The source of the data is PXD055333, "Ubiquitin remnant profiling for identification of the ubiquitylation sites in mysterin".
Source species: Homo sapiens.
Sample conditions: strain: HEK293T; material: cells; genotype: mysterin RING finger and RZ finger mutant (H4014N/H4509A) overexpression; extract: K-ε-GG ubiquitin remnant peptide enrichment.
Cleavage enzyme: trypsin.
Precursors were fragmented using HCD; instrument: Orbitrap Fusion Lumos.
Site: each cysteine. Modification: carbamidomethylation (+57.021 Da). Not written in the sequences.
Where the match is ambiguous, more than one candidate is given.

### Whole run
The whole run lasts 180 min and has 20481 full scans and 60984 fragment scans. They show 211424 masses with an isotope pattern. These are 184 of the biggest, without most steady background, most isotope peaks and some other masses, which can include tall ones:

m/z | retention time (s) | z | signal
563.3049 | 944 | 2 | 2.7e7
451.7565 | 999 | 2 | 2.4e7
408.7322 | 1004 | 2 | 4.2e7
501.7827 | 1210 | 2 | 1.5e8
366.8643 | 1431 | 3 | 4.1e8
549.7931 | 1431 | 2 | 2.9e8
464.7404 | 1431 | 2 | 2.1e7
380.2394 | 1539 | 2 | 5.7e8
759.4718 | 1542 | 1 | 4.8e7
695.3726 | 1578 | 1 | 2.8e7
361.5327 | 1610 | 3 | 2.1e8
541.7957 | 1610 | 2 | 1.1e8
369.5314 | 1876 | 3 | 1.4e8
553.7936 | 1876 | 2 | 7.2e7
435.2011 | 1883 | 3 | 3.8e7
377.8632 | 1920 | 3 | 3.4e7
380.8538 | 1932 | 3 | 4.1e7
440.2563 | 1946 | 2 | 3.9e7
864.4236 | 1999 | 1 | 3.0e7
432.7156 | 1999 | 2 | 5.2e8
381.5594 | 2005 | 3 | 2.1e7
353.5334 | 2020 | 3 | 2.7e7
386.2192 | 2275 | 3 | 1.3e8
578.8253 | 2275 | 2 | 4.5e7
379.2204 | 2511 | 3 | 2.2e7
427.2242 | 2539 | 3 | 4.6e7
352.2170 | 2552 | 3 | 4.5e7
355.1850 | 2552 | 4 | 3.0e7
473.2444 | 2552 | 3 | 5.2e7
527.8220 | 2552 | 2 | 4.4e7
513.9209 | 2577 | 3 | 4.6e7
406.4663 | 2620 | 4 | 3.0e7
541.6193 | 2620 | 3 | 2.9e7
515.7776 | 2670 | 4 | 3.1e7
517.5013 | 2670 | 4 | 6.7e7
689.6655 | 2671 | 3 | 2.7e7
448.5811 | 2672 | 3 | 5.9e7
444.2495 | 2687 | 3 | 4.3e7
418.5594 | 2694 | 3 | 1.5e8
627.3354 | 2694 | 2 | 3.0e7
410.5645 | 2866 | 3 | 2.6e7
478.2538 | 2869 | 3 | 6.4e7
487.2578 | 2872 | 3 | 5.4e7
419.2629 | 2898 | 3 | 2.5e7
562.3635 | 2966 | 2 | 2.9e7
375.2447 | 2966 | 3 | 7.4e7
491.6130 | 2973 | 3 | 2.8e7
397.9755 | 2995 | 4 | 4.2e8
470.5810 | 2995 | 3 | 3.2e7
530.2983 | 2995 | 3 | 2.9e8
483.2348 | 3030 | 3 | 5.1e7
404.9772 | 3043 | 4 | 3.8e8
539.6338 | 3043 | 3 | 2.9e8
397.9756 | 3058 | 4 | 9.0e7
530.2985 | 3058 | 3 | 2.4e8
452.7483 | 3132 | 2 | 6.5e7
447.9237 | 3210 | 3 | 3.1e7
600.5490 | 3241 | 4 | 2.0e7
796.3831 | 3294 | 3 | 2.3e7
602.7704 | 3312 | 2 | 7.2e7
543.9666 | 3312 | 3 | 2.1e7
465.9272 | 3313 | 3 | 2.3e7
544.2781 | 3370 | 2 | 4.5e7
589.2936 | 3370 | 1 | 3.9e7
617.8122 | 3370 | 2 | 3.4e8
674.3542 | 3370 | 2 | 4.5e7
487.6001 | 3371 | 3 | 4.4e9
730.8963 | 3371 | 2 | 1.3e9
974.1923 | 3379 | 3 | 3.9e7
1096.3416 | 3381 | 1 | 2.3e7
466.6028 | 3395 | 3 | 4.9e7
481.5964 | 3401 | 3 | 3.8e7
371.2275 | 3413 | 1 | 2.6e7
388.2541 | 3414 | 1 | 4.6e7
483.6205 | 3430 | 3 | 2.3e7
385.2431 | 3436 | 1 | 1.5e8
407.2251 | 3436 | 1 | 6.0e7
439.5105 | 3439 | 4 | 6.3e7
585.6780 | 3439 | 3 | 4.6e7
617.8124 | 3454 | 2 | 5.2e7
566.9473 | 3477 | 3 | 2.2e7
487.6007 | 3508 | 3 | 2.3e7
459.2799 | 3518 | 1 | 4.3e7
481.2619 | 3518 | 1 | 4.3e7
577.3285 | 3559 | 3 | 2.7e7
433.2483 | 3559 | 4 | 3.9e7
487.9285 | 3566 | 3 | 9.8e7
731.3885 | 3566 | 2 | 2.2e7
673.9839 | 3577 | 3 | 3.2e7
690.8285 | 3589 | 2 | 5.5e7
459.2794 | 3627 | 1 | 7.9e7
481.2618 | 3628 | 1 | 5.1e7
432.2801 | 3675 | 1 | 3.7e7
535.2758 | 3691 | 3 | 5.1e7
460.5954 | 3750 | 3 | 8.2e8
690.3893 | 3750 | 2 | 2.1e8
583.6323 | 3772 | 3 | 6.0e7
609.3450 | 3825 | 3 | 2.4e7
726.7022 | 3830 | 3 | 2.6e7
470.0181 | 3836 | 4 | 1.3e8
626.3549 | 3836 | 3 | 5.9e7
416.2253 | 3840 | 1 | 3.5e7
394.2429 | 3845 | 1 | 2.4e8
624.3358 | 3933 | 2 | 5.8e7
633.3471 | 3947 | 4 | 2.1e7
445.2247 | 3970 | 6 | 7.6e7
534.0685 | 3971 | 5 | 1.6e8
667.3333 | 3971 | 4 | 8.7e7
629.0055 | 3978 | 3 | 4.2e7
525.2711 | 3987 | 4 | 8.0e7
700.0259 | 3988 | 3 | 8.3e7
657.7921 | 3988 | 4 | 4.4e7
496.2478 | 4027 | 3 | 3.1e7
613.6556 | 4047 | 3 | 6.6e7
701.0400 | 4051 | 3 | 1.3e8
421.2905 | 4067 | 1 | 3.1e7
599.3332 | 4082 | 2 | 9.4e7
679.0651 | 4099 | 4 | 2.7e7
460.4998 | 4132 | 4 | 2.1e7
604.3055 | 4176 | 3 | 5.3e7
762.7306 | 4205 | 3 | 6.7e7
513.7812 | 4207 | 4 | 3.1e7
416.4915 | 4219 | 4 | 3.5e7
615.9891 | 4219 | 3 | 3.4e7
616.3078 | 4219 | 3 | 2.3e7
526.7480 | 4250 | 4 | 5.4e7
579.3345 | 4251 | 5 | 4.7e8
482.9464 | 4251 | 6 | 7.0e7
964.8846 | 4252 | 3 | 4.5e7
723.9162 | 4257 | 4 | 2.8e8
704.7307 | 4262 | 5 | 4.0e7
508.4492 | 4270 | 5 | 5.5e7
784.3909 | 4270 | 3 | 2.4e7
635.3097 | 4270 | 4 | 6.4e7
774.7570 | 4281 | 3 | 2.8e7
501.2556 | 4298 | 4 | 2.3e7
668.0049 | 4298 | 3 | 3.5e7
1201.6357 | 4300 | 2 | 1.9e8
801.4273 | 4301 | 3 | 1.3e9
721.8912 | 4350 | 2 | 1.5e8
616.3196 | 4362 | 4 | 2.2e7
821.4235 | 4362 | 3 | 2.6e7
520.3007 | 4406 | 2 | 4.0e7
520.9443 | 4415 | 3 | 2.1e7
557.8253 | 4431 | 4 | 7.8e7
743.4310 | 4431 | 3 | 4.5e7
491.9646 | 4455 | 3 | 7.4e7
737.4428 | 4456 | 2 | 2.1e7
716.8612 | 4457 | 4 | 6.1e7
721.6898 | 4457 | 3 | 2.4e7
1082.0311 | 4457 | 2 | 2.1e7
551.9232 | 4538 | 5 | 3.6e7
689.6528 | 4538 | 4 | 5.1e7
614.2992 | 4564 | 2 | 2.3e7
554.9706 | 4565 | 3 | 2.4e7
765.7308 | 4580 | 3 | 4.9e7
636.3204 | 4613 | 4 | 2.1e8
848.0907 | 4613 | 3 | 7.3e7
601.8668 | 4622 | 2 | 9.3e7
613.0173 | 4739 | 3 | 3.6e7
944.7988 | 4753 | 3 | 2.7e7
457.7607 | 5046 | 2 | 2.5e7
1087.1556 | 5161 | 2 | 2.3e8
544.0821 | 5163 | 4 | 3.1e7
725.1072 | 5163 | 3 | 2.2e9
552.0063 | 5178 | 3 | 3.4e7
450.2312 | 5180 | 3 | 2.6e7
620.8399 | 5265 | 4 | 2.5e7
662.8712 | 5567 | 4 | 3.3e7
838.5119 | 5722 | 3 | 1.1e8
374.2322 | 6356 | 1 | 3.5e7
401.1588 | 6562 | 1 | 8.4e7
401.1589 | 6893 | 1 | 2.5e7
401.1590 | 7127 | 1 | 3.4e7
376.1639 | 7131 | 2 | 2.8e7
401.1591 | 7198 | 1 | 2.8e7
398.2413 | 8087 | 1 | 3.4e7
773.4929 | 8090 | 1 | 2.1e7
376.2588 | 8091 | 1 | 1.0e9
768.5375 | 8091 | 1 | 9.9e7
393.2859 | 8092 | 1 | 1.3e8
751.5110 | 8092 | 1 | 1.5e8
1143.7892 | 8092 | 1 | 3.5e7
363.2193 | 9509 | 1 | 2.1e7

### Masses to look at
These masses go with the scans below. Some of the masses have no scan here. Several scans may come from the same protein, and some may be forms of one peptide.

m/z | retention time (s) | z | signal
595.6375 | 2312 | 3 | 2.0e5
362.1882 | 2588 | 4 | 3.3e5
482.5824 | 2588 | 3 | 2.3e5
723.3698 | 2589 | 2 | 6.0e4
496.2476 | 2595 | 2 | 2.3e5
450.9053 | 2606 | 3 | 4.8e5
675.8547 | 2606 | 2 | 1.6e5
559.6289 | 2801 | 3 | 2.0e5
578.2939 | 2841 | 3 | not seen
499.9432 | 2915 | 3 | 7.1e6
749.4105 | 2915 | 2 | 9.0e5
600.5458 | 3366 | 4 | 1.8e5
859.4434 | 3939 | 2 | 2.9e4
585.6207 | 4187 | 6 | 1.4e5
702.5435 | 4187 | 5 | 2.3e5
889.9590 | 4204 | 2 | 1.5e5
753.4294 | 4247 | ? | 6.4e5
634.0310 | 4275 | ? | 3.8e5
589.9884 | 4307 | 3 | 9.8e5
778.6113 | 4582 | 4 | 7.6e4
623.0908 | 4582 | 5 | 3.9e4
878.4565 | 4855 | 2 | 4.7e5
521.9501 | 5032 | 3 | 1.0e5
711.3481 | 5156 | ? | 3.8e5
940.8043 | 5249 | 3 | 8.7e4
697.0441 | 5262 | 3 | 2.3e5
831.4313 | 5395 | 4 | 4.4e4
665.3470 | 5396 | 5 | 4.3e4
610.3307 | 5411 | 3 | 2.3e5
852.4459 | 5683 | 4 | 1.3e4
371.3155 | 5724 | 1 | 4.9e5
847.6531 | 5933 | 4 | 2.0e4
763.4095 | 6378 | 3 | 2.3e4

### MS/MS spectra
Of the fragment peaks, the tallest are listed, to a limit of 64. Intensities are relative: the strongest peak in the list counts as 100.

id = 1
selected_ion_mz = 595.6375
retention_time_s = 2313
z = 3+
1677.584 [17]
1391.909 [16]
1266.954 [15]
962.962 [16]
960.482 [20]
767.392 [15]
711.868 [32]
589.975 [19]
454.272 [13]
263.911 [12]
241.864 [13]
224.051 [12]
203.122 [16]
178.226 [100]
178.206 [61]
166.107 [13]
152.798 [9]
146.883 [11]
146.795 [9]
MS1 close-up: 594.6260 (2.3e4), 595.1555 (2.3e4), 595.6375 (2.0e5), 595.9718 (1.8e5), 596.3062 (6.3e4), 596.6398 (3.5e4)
Top hit: none found

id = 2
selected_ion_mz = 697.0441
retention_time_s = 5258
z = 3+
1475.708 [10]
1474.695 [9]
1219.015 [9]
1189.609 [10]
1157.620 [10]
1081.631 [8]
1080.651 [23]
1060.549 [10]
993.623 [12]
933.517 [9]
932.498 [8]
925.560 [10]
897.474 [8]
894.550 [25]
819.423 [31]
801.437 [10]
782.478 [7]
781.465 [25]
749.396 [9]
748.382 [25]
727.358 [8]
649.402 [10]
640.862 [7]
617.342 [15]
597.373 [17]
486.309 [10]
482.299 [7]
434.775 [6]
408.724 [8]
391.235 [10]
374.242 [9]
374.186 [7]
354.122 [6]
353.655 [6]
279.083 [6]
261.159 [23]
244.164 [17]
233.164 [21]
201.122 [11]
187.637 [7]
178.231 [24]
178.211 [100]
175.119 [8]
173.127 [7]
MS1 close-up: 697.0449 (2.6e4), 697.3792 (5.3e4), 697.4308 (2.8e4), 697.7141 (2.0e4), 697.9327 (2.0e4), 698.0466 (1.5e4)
Top hit: FLILQGEVEQIAMMK[+114.0429]PK - confident
Protein: Structural maintenance of chromosomes protein 4 (SMC4, Q9NTJ3)
Peaks accounted for: y_6 = 819.423, y_5 = 748.382, b_2 = 261.159, a_2 = 233.164, b_5-H2O = 597.373, y_2 = 244.164, y_4 = 617.342, y_3 = 486.309, y_8 = 1060.549, b_10 = 1157.620, y_9 = 1189.609, b_7 = 801.437, b_3 = 374.242, y_7 = 932.498

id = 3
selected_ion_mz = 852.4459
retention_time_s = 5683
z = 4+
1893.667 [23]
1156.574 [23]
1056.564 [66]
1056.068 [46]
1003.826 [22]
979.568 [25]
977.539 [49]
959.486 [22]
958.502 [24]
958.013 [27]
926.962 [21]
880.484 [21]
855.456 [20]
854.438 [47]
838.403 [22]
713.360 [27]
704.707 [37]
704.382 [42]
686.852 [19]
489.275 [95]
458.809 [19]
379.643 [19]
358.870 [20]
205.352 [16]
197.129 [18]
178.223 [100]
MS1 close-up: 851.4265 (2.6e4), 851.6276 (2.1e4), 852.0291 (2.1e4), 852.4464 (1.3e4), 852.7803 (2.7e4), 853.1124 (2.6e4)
Top hit: no reliable match

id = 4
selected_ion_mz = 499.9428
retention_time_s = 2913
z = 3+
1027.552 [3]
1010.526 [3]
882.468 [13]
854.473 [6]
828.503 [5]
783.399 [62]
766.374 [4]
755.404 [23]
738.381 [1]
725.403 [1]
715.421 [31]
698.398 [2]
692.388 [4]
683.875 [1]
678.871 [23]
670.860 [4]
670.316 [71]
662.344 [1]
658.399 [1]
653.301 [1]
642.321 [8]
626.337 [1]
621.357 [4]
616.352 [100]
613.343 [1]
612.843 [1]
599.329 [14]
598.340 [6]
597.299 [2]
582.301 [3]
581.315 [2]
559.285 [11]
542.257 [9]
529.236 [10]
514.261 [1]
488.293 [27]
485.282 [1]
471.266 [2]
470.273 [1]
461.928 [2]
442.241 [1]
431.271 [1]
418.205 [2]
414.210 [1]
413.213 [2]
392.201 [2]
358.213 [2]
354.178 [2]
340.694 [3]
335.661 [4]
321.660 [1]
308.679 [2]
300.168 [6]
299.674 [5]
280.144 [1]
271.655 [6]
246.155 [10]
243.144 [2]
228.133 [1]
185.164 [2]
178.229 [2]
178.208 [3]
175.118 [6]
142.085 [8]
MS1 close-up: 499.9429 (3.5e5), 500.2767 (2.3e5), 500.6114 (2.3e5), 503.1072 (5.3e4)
Top hit: [+42.0106]-VDREQLVQK[+114.0429]AR - confident
Protein: 14-3-3 protein gamma (YWHAG, P61981)
Peaks accounted for: y_4 = 616.352, b_5 = 670.316, b_6 = 783.399, y_5 = 715.421, y_3 = 488.293, y_10(2+) = 678.871, a_6 = 755.404, y_4-NH3 = 599.329, b_7 = 882.468, y_2 = 246.155, int. DREQ = 529.236, b_4 = 542.257, b_1 = 142.085, a_5 = 642.321, y_4-H2O = 598.340, y_1 = 175.118, y_4-NH3(2+) = 300.168, a_7 = 854.473, y_6 = 828.503, b_5(2+) = 335.661, y_9(2+) = 621.357, b_6-NH3 = 766.374, b_8 = 1010.526, y_5(2+) = 358.213, y_5-NH3 = 698.398, b_6(2+) = 392.201, b_3 = 413.213, y_4(2+) = 308.679, y_3-NH3 = 471.266, int. VQ = 228.133, int. REQ = 414.210, a_4 = 514.261, int. QK[+114.0429]A = 442.241, y_9-NH3(2+) 13C = 613.343, y_9-NH3(2+) = 612.843, y_7-NH3(2+) = 470.273

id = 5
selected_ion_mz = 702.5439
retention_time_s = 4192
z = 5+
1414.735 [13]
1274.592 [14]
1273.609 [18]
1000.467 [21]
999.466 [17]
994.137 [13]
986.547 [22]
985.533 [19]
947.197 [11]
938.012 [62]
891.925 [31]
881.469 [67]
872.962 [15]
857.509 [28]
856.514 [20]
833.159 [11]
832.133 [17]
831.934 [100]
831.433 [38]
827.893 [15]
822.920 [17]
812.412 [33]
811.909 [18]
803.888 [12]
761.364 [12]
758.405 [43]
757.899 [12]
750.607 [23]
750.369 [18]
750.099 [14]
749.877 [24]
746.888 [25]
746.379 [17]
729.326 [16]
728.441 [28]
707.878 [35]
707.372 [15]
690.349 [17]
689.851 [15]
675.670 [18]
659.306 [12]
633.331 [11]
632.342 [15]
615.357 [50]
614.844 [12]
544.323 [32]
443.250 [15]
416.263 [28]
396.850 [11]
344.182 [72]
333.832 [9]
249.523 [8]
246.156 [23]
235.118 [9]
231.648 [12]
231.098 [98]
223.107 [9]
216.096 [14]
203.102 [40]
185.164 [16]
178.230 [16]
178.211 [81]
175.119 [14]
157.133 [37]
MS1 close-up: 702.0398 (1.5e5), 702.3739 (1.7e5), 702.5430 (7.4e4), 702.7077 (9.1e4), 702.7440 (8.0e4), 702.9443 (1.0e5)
Top hit: ALTNLPHTDFTLCK[+114.0429]CMIDQAHQEERPIR - probable
Protein: Eukaryotic translation initiation factor 3 subunit K (EIF3K, Q9UBQ5)
Peaks accounted for: b_8-NH3 = 831.433, a_2 = 157.133, y_13(2+) 13C = 812.412, y_14(2+) = 891.925, b_16-H2O(2+) = 1000.467, y_13(2+) = 811.909, y_19(2+) = 1273.609, y_15(3+) = 675.670, y_11(2+) 13C = 690.349, y_23(3+) = 999.466, y_12(2+) = 746.379, y_11(2+) = 689.851, y_10(2+) = 632.342, y_1 = 175.119

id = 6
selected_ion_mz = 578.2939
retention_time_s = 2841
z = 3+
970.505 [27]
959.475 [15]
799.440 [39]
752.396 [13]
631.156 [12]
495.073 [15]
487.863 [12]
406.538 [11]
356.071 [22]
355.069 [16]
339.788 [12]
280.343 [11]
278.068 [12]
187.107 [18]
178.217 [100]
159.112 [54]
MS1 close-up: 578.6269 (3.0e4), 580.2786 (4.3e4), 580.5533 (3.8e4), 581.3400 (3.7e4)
Top hit: SVSSSVQVCPEVGK[+114.0429]R - possible
Protein: Putative RNA polymerase II subunit B1 CTD phosphatase RPAP2 (RPAP2, Q8IXW5), if the peptide is right
Peaks accounted for: a_2 = 159.112, y_6 = 799.440, b_2 = 187.107, y_7 = 959.475

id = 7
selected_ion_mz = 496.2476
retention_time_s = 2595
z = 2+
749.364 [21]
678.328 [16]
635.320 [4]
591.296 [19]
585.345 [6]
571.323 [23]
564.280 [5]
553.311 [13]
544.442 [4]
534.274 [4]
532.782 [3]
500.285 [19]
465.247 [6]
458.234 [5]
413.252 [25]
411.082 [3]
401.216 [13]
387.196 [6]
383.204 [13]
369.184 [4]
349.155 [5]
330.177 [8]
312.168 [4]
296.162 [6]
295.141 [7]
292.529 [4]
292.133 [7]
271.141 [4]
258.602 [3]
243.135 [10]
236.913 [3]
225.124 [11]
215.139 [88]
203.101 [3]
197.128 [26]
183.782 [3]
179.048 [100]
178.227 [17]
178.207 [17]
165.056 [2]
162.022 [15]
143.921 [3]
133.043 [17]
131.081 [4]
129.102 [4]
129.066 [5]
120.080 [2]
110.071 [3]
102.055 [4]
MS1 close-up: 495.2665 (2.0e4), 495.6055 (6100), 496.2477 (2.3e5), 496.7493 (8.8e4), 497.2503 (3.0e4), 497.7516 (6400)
Top hit: EIASK[+114.0429]GLC - confident
Protein: Structural maintenance of chromosomes protein 4 (SMC4, Q9NTJ3)
Peaks accounted for: y_1 = 179.048, a_2 = 215.139, int. K[+114.0429]GL = 413.252, y_6 = 749.364, y_4 = 591.296, int. SK[+114.0429]GL = 500.285, immonium C(cam) = 133.043, y_5 = 678.328, int. ASK[+114.0429] = 401.216, int. ASK[+114.0429]-H2O = 383.204, b_2-H2O = 225.124, b_2 = 243.135, int. SK[+114.0429] = 330.177, y_2 = 292.133, b_3-H2O = 296.162, int. ASK[+114.0429]G = 458.234, y_3 = 349.155, a_1 = 102.055, int. SK[+114.0429]-H2O = 312.168

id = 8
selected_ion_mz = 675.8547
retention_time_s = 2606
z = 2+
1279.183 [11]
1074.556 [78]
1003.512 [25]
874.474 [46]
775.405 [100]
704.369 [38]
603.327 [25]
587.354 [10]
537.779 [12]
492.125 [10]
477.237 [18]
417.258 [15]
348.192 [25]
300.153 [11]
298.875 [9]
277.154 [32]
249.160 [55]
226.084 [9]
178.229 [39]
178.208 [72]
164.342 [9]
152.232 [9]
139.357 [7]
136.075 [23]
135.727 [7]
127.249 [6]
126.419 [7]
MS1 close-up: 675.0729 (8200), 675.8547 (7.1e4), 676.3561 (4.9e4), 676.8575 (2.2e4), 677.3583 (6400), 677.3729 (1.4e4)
Top hit: YLAEVATGEK[+114.0429]R - confident
Protein: 14-3-3 protein gamma (YWHAG, P61981)
Peaks accounted for: y_6 = 775.405, y_9 = 1074.556, a_2 = 249.160, y_7 = 874.474, y_5 = 704.369, b_2 = 277.154, y_4 = 603.327, b_3 = 348.192, y_8 = 1003.512, immonium Y = 136.075, b_4 = 477.237, y_2 = 417.258, y_9(2+) = 537.779, int. AEV = 300.153

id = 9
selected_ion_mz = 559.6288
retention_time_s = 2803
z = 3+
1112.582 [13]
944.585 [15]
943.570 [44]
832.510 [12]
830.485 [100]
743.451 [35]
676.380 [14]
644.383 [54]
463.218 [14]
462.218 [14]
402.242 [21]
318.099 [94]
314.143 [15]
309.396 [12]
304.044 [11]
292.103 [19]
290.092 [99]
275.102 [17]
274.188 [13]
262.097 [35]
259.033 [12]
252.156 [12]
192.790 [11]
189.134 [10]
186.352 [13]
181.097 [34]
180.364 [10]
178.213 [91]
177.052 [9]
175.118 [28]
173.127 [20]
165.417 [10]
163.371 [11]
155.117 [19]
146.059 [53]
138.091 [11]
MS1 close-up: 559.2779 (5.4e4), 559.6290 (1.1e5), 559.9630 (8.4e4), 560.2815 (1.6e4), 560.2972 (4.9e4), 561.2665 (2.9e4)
Top hit: YQENAQLSVK[+114.0429]QVR - confident
Protein: HAUS augmin-like complex subunit 6 (HAUS6, Q7Z4H7)
Peaks accounted for: y_6 = 830.485, y_4 = 644.383, y_7 = 943.570, y_5 = 743.451, y_1 = 175.118, y_3 = 402.242, b_2-NH3 = 275.102, int. NAQ = 314.143, y_2 = 274.188

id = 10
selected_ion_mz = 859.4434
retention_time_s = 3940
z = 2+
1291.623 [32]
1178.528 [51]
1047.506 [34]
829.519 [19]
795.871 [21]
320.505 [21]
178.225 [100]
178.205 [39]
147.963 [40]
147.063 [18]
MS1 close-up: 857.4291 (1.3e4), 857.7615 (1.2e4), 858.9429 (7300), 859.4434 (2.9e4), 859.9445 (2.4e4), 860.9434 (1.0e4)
Top hit: IAK[+114.0429]LMADVVEEETR - possible
Protein: mRNA-decapping enzyme 1A (DCP1A, Q9NPI6), if the peptide is right
Peaks accounted for: y_10 = 1178.528, y_9 = 1047.506, y_11 = 1291.623

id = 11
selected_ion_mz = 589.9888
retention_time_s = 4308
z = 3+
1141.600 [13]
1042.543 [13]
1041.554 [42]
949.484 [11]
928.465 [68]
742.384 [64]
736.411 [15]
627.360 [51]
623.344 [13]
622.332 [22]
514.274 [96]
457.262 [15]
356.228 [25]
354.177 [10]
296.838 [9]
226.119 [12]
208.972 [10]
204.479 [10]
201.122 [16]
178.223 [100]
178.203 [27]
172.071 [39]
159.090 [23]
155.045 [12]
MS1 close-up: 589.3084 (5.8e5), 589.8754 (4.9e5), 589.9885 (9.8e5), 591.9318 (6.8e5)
Top hit: GNVTIK[+114.0429]LWDIGGQPR - possible; or GNVTIK[+114.0429]IWDIGGQPR - possible
Leucine and isoleucine cannot be told apart here.
Protein: ADP-ribosylation factor-like protein 8B (ARL8B, Q9NVJ2) (or a close relative)
Peaks accounted for, taking the likeliest candidate: y_5 = 514.274, y_8 = 928.465, y_7 = 742.384, y_6 = 627.360, y_9 = 1041.554, b_2 = 172.071, int. IK[+114.0429] = 356.228, immonium W = 159.090, int. VT = 201.122, b_9 = 1141.600, b_2-NH3 = 155.045, int. QP = 226.119, b_4-H2O = 354.177

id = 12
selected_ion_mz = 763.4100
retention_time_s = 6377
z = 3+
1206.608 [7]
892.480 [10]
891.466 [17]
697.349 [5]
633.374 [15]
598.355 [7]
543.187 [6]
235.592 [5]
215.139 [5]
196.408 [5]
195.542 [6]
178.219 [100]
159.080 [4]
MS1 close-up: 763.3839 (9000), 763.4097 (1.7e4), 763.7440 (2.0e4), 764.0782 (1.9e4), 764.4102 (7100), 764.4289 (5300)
Top hit: EIK[+114.0429]LEELIDSLGSNPFLTR - possible
Protein: HAUS augmin-like complex subunit 6 (HAUS6, Q7Z4H7), if the peptide is right
Peaks accounted for: y_8 = 891.466, y_5 = 633.374, y_11 = 1206.608, b_4 = 598.355, a_2 = 215.139

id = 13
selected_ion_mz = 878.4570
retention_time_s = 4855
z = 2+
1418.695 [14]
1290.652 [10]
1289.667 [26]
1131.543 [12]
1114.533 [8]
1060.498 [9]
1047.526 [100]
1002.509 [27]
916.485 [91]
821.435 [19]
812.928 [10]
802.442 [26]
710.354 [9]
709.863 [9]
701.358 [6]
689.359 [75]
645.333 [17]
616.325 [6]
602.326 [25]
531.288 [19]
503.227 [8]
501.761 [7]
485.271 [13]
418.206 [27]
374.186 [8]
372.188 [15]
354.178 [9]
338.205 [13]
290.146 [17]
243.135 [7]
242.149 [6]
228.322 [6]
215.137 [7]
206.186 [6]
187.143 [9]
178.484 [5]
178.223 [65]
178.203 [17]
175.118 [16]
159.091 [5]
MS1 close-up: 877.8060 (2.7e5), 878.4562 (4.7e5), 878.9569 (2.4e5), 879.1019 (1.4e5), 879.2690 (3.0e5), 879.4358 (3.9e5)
Top hit: [-17.0265]-QLIEK[+114.0429]MNLSAIQDR - confident
Protein: ADP-ribosylation factor-like protein 8B (ARL8B, Q9NVJ2)
Peaks accounted for: y_9 = 1047.526, y_8 = 916.485, y_6 = 689.359, y_3 = 418.206, y_7 = 802.442, y_10 = 1289.667, y_5 = 602.326, y_4 = 531.288, y_2 = 290.146, y_10(2+) = 645.333, y_1 = 175.118, int. EK[+114.0429] = 372.188, y_11 = 1418.695, int. IEK[+114.0429] = 485.271, b_3 = 338.205, int. EK[+114.0429]-H2O = 354.178, y_11(2+) = 709.863, int. K[+114.0429]M = 374.186, int. EK[+114.0429]M = 503.227, int. IE = 243.135, int. IE-CO = 215.137, int. IQ = 242.149

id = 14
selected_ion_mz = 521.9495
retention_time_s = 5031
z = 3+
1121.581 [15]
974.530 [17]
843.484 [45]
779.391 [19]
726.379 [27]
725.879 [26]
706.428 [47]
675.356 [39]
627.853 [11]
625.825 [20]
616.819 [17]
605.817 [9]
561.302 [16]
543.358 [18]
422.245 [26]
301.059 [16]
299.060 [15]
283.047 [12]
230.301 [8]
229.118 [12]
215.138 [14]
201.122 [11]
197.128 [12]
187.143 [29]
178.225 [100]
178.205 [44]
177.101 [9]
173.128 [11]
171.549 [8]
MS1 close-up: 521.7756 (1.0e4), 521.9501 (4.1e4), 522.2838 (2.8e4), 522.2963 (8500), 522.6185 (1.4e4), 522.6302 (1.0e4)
Top hit: LTVEFMHYIIAAR - confident
Protein: Pescadillo homolog (PES1, O00541)
Peaks accounted for: y_6 = 706.428, y_7 = 843.484, y_11(2+) = 675.356, a_2 = 187.143, y_12(2+) 13C = 726.379, y_7(2+) = 422.245, y_12(2+) = 725.879, y_10(2+) = 625.825, y_5 = 543.358, y_8 = 974.530, y_10-H2O(2+) = 616.819, y_9(2+) = 561.302, y_9 = 1121.581, b_2 = 215.138, int. VE = 229.118, b_2-H2O = 197.128, int. TV-CO = 173.128, int. TV = 201.122

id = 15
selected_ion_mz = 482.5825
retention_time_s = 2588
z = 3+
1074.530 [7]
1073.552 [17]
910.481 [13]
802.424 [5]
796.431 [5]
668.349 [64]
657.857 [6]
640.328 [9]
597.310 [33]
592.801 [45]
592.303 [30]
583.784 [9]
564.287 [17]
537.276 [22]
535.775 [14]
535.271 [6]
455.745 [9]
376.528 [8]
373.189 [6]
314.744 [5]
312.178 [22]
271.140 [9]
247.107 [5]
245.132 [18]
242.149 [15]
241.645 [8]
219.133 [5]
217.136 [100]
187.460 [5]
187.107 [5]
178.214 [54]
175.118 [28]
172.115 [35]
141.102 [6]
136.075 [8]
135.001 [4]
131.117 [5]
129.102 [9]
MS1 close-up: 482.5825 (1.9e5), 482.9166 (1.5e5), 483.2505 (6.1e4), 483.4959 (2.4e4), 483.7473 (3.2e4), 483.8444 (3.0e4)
Top hit: MLQYK[+114.0429]ADGIHR - confident
Protein: Intermembrane lipid transfer protein VPS13A (VPS13A, Q96RL7)
Peaks accounted for: a_2 = 217.136, y_6 = 668.349, y_9-NH3(2+) = 592.801, y_5 = 597.310, y_9-H2O(2+) = 592.303, y_1 = 175.118, y_2 = 312.178, y_8(2+) = 537.276, b_2 = 245.132, y_8 = 1073.552, int. LQ = 242.149, y_7 = 910.481, y_7(2+) = 455.745, immonium Y = 136.075, y_4(2+) = 241.645, y_10(2+) = 657.857, b_3 = 373.189

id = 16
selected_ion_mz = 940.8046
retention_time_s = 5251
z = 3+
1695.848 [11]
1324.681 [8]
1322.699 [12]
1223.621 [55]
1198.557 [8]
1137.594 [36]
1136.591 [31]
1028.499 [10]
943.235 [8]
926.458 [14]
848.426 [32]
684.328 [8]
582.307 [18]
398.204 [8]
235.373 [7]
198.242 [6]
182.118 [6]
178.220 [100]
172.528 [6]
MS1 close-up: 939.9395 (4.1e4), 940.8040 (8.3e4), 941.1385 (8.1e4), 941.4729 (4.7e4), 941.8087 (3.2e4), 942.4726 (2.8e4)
Top hit: DGGPVTSQESGQK[+114.0429]LVSPLCLAPYFR - probable
Protein: Fanconi anemia group D2 protein (FANCD2, Q9BXW9)
Peaks accounted for: y_10 = 1223.621, y_9 13C = 1137.594, y_9 = 1136.591, y_4 = 582.307, y_7 = 926.458, y_11 = 1322.699, y_23(2+) = 1324.681

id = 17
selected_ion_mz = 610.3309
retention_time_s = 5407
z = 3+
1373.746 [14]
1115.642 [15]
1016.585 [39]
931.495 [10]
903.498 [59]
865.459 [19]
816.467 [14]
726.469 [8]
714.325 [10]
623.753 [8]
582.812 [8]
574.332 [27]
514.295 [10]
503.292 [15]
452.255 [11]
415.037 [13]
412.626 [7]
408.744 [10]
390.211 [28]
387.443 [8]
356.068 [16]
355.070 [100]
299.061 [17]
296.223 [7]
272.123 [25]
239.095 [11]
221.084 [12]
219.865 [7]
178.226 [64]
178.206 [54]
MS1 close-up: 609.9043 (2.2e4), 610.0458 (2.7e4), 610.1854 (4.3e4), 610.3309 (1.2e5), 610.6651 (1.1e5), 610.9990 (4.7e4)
Top hit: VGDALEEVLSK[+114.0429]ALSQR - confident
Protein: Growth arrest and DNA damage-inducible protein GADD45 alpha (GADD45A, P24522)
Peaks accounted for: y_7 = 903.498, y_8 = 1016.585, y_3 = 390.211, y_5 = 574.332, b_3 = 272.123, y_15(2+) = 865.459, y_9 = 1115.642, y_4 = 503.292, y_11 = 1373.746, y_6 = 816.467, y_7(2+) = 452.255, b_7 = 714.325, y_6(2+) = 408.744, int. LSK[+114.0429]A = 514.295

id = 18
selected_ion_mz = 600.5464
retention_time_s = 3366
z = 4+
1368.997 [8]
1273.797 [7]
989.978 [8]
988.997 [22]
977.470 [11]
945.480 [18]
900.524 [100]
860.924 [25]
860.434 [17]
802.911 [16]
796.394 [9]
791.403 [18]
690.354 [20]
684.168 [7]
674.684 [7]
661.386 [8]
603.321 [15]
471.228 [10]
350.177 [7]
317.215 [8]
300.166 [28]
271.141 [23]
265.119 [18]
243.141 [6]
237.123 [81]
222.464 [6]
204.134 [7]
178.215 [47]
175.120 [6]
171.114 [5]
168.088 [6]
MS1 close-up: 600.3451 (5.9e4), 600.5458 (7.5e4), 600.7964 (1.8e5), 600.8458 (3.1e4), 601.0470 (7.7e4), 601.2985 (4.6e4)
Top hit: TYGTSGLDNRPLFGETSAK[+114.0429]DR - confident
Protein: Transmembrane protein 243 (TMEM243, Q9BU79)
Peaks accounted for: a_2 = 237.123, y_17(2+) = 988.997, y_5 = 690.354, y_16(2+) = 945.480, y_6 = 791.403, b_2 = 265.119, y_14(2+) = 860.434, y_13(2+) = 802.911, y_4 = 603.321, y_8 = 977.470, y_1 = 175.120, int. GL = 171.114

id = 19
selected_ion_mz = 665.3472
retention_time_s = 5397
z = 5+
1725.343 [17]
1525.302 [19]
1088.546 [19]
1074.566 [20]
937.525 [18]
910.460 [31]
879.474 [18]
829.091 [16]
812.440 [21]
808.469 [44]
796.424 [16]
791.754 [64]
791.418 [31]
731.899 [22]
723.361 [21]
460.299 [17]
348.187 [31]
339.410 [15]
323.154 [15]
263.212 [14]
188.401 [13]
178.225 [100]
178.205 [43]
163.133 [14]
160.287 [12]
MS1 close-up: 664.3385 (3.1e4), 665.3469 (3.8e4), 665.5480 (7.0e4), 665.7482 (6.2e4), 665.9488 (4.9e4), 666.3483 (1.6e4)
Top hit: LNMHNLVEPVNK[+114.0429]DLEFQLHEPFLLYR - probable
Protein: mRNA-decapping enzyme 1A (DCP1A, Q9NPI6)
Peaks accounted for: y_18(3+) 13C = 791.754, y_6 = 808.469, y_18(3+) = 791.418, y_14(2+) = 910.460, y_11(2+) = 731.899, b_6 = 723.361, y_8 = 1074.566, y_16(2+) = 1088.546, y_7 = 937.525, y_12(2+) = 796.424

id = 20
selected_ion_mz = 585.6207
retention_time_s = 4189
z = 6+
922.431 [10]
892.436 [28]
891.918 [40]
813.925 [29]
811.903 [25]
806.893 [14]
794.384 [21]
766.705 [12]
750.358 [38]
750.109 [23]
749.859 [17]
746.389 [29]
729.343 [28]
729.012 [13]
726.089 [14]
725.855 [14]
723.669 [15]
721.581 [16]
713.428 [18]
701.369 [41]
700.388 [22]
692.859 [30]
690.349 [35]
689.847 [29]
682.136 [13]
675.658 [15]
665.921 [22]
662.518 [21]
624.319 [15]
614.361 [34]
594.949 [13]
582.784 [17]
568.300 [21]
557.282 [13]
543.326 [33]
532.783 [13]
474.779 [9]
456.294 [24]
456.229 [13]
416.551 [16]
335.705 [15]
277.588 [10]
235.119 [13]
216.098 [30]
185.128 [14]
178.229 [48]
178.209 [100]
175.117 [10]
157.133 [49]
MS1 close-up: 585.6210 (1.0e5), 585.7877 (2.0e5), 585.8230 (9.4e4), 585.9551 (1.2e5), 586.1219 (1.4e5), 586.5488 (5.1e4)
The same neutral mass as scan 5, at another charge and at about the same time. Recurring here: scan 5's y_1, y_11(2+), y_12(2+), y_13(2+), y_14(2+) and y_15(3+).
Top hit: ALTNLPHTDFTLCK[+114.0429]CMIDQAHQEERPIR - probable
Protein: Eukaryotic translation initiation factor 3 subunit K (EIF3K, Q9UBQ5)
Peaks accounted for: a_2 = 157.133, y_14(2+) = 891.918, y_11(2+) 13C = 690.349, y_11(2+) = 689.847, y_12(2+) = 746.389, y_16(3+) 13C = 729.343, y_13(2+) = 811.903, y_9(2+) = 568.300, prec-NH3(6+) = 582.784, y_15(3+) = 675.658, y_5(2+) = 335.705, b_2 = 185.128, y_14(3+) = 594.949, y_8(2+) = 532.783, y_16(3+) = 729.012, y_17(3+) = 766.705, y_1 = 175.117

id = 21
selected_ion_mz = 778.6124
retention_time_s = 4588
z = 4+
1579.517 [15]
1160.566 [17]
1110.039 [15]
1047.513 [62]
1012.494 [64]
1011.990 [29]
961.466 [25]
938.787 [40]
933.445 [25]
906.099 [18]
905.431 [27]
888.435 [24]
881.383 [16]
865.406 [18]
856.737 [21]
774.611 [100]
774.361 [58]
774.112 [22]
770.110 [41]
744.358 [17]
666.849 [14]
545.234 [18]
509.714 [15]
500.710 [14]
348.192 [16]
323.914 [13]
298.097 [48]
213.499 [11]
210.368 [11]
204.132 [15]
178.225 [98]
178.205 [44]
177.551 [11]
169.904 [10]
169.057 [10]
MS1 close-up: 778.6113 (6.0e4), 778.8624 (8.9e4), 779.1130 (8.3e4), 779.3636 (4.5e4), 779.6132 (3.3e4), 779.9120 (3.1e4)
Top hit: CHTFTFSHATFCGPVRPYFSLSYSGGK - probable
Protein: Zinc finger protein RFP (TRIM27, P14373)
Peaks accounted for: prec-NH3(4+) 13C = 774.611, y_18(2+) 13C = 1012.494, y_19(2+) = 1047.513, prec-NH3(4+) = 774.361, b_2 = 298.097, y_25(3+) = 938.787, y_18(2+) = 1011.990, y_17(2+) = 961.466, prec-H2O(4+) = 774.112, b_9(2+) = 545.234, y_20(3+) = 744.358, y_4 = 348.192, y_2 = 204.132, b_8(2+) = 509.714, b_8-H2O(2+) = 500.710

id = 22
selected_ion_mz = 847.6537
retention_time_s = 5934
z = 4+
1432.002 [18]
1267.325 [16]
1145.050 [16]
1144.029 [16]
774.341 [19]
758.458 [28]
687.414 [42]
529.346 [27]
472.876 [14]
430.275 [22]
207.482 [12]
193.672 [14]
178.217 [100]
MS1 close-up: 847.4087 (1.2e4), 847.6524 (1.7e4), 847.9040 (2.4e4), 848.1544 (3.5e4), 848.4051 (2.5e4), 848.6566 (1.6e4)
Top hit: [+42.0106]-MDDKELIEYFKSQMK[+114.0429]EDPDMASAVAAIR - unlikely; or [+42.0106]-MDDKELIEYFK[+114.0429]SQMKEDPDMASAVAAIR - unlikely
Positional isomers that this scan does not fully resolve.
Protein: Translation initiation factor eIF2B subunit alpha (EIF2B1, Q14232), if the peptide is right
Peaks accounted for, taking the likeliest candidate: y_7 = 687.414, y_8 = 758.458, y_5 = 529.346, y_4 = 430.275, b_6 = 774.341, b_17(2+) = 1144.029

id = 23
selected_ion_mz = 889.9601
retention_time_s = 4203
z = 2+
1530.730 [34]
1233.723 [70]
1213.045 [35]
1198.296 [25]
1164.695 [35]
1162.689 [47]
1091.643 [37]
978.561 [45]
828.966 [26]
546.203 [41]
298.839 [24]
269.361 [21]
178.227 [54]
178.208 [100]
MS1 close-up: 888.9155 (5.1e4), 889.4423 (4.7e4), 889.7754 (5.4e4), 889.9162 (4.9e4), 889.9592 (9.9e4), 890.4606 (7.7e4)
Top hit: MDNNAAAIK[+114.0429]ALELYK - probable
Protein: Ubiquitin-protein ligase E3A (UBE3A, Q05086)
Peaks accounted for: y_10 = 1233.723, y_9 = 1162.689, y_7 = 978.561, b_5 = 546.203, y_8 = 1091.643

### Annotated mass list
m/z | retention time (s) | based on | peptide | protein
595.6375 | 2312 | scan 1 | unlabelled | -
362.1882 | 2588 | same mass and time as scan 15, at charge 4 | MLQYK[+114.0429]ADGIHR | VPS13A
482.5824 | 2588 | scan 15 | MLQYK[+114.0429]ADGIHR | VPS13A
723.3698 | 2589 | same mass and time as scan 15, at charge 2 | MLQYK[+114.0429]ADGIHR | VPS13A
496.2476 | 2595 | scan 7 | EIASK[+114.0429]GLC | SMC4
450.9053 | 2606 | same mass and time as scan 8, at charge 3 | YLAEVATGEK[+114.0429]R | YWHAG
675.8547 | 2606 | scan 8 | YLAEVATGEK[+114.0429]R | YWHAG
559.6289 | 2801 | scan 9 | YQENAQLSVK[+114.0429]QVR | HAUS6
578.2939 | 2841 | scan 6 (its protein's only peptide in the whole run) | SVSSSVQVCPEVGK[+114.0429]R (uncertain) | RPAP2, if the peptide is right (rests on one peptide)
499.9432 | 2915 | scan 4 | [+42.0106]-VDREQLVQK[+114.0429]AR | YWHAG
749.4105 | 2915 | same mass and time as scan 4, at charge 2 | [+42.0106]-VDREQLVQK[+114.0429]AR | YWHAG
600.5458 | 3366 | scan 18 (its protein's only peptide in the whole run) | TYGTSGLDNRPLFGETSAK[+114.0429]DR | TMEM243 (rests on one peptide)
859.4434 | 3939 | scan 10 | IAK[+114.0429]LMADVVEEETR (uncertain) | DCP1A, if the peptide is right
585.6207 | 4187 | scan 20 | ALTNLPHTDFTLCK[+114.0429]CMIDQAHQEERPIR | EIF3K
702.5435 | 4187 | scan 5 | ALTNLPHTDFTLCK[+114.0429]CMIDQAHQEERPIR | EIF3K
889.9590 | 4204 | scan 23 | MDNNAAAIK[+114.0429]ALELYK | UBE3A
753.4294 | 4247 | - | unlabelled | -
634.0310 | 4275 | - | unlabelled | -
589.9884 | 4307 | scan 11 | GNVTIK[+114.0429]LWDIGGQPR (I or L uncertain) | ARL8B (or a close relative)
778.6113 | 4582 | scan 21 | CHTFTFSHATFCGPVRPYFSLSYSGGK | TRIM27
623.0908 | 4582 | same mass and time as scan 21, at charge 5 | CHTFTFSHATFCGPVRPYFSLSYSGGK | TRIM27
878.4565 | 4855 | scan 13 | [-17.0265]-QLIEK[+114.0429]MNLSAIQDR | ARL8B
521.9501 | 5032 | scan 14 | LTVEFMHYIIAAR | PES1
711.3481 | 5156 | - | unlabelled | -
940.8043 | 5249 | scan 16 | DGGPVTSQESGQK[+114.0429]LVSPLCLAPYFR | FANCD2
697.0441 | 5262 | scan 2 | FLILQGEVEQIAMMK[+114.0429]PK | SMC4
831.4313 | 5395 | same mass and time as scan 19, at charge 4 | LNMHNLVEPVNK[+114.0429]DLEFQLHEPFLLYR | DCP1A
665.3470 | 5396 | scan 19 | LNMHNLVEPVNK[+114.0429]DLEFQLHEPFLLYR | DCP1A
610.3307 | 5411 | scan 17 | VGDALEEVLSK[+114.0429]ALSQR | GADD45A
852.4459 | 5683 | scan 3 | unlabelled | -
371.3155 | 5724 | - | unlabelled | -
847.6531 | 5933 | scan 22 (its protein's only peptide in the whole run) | [+42.0106]-MDDKELIEYFKSQMK[+114.0429]EDPDMASAVAAIR (only a guess) | EIF2B1, if the peptide is right (rests on one peptide)
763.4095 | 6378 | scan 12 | EIK[+114.0429]LEELIDSLGSNPFLTR (uncertain) | HAUS6, if the peptide is right

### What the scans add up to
- Scans 2 and 7: 2 peptides of Structural maintenance of chromosomes protein 4 (SMC4, Q9NTJ3). These scans cover residues 225-241 and 1281-1288 of its 1288 residues.
- Scans 4 and 8: 2 peptides of 14-3-3 protein gamma (YWHAG, P61981). These scans cover residues 2-12 and 133-143 of its 247 residues.
- Scans 11 and 13: 2 peptides of ADP-ribosylation factor-like protein 8B (ARL8B, Q9NVJ2). These scans cover residues 63-77 and 142-155 of its 186 residues. 1 of the peptides could also come from a close relative.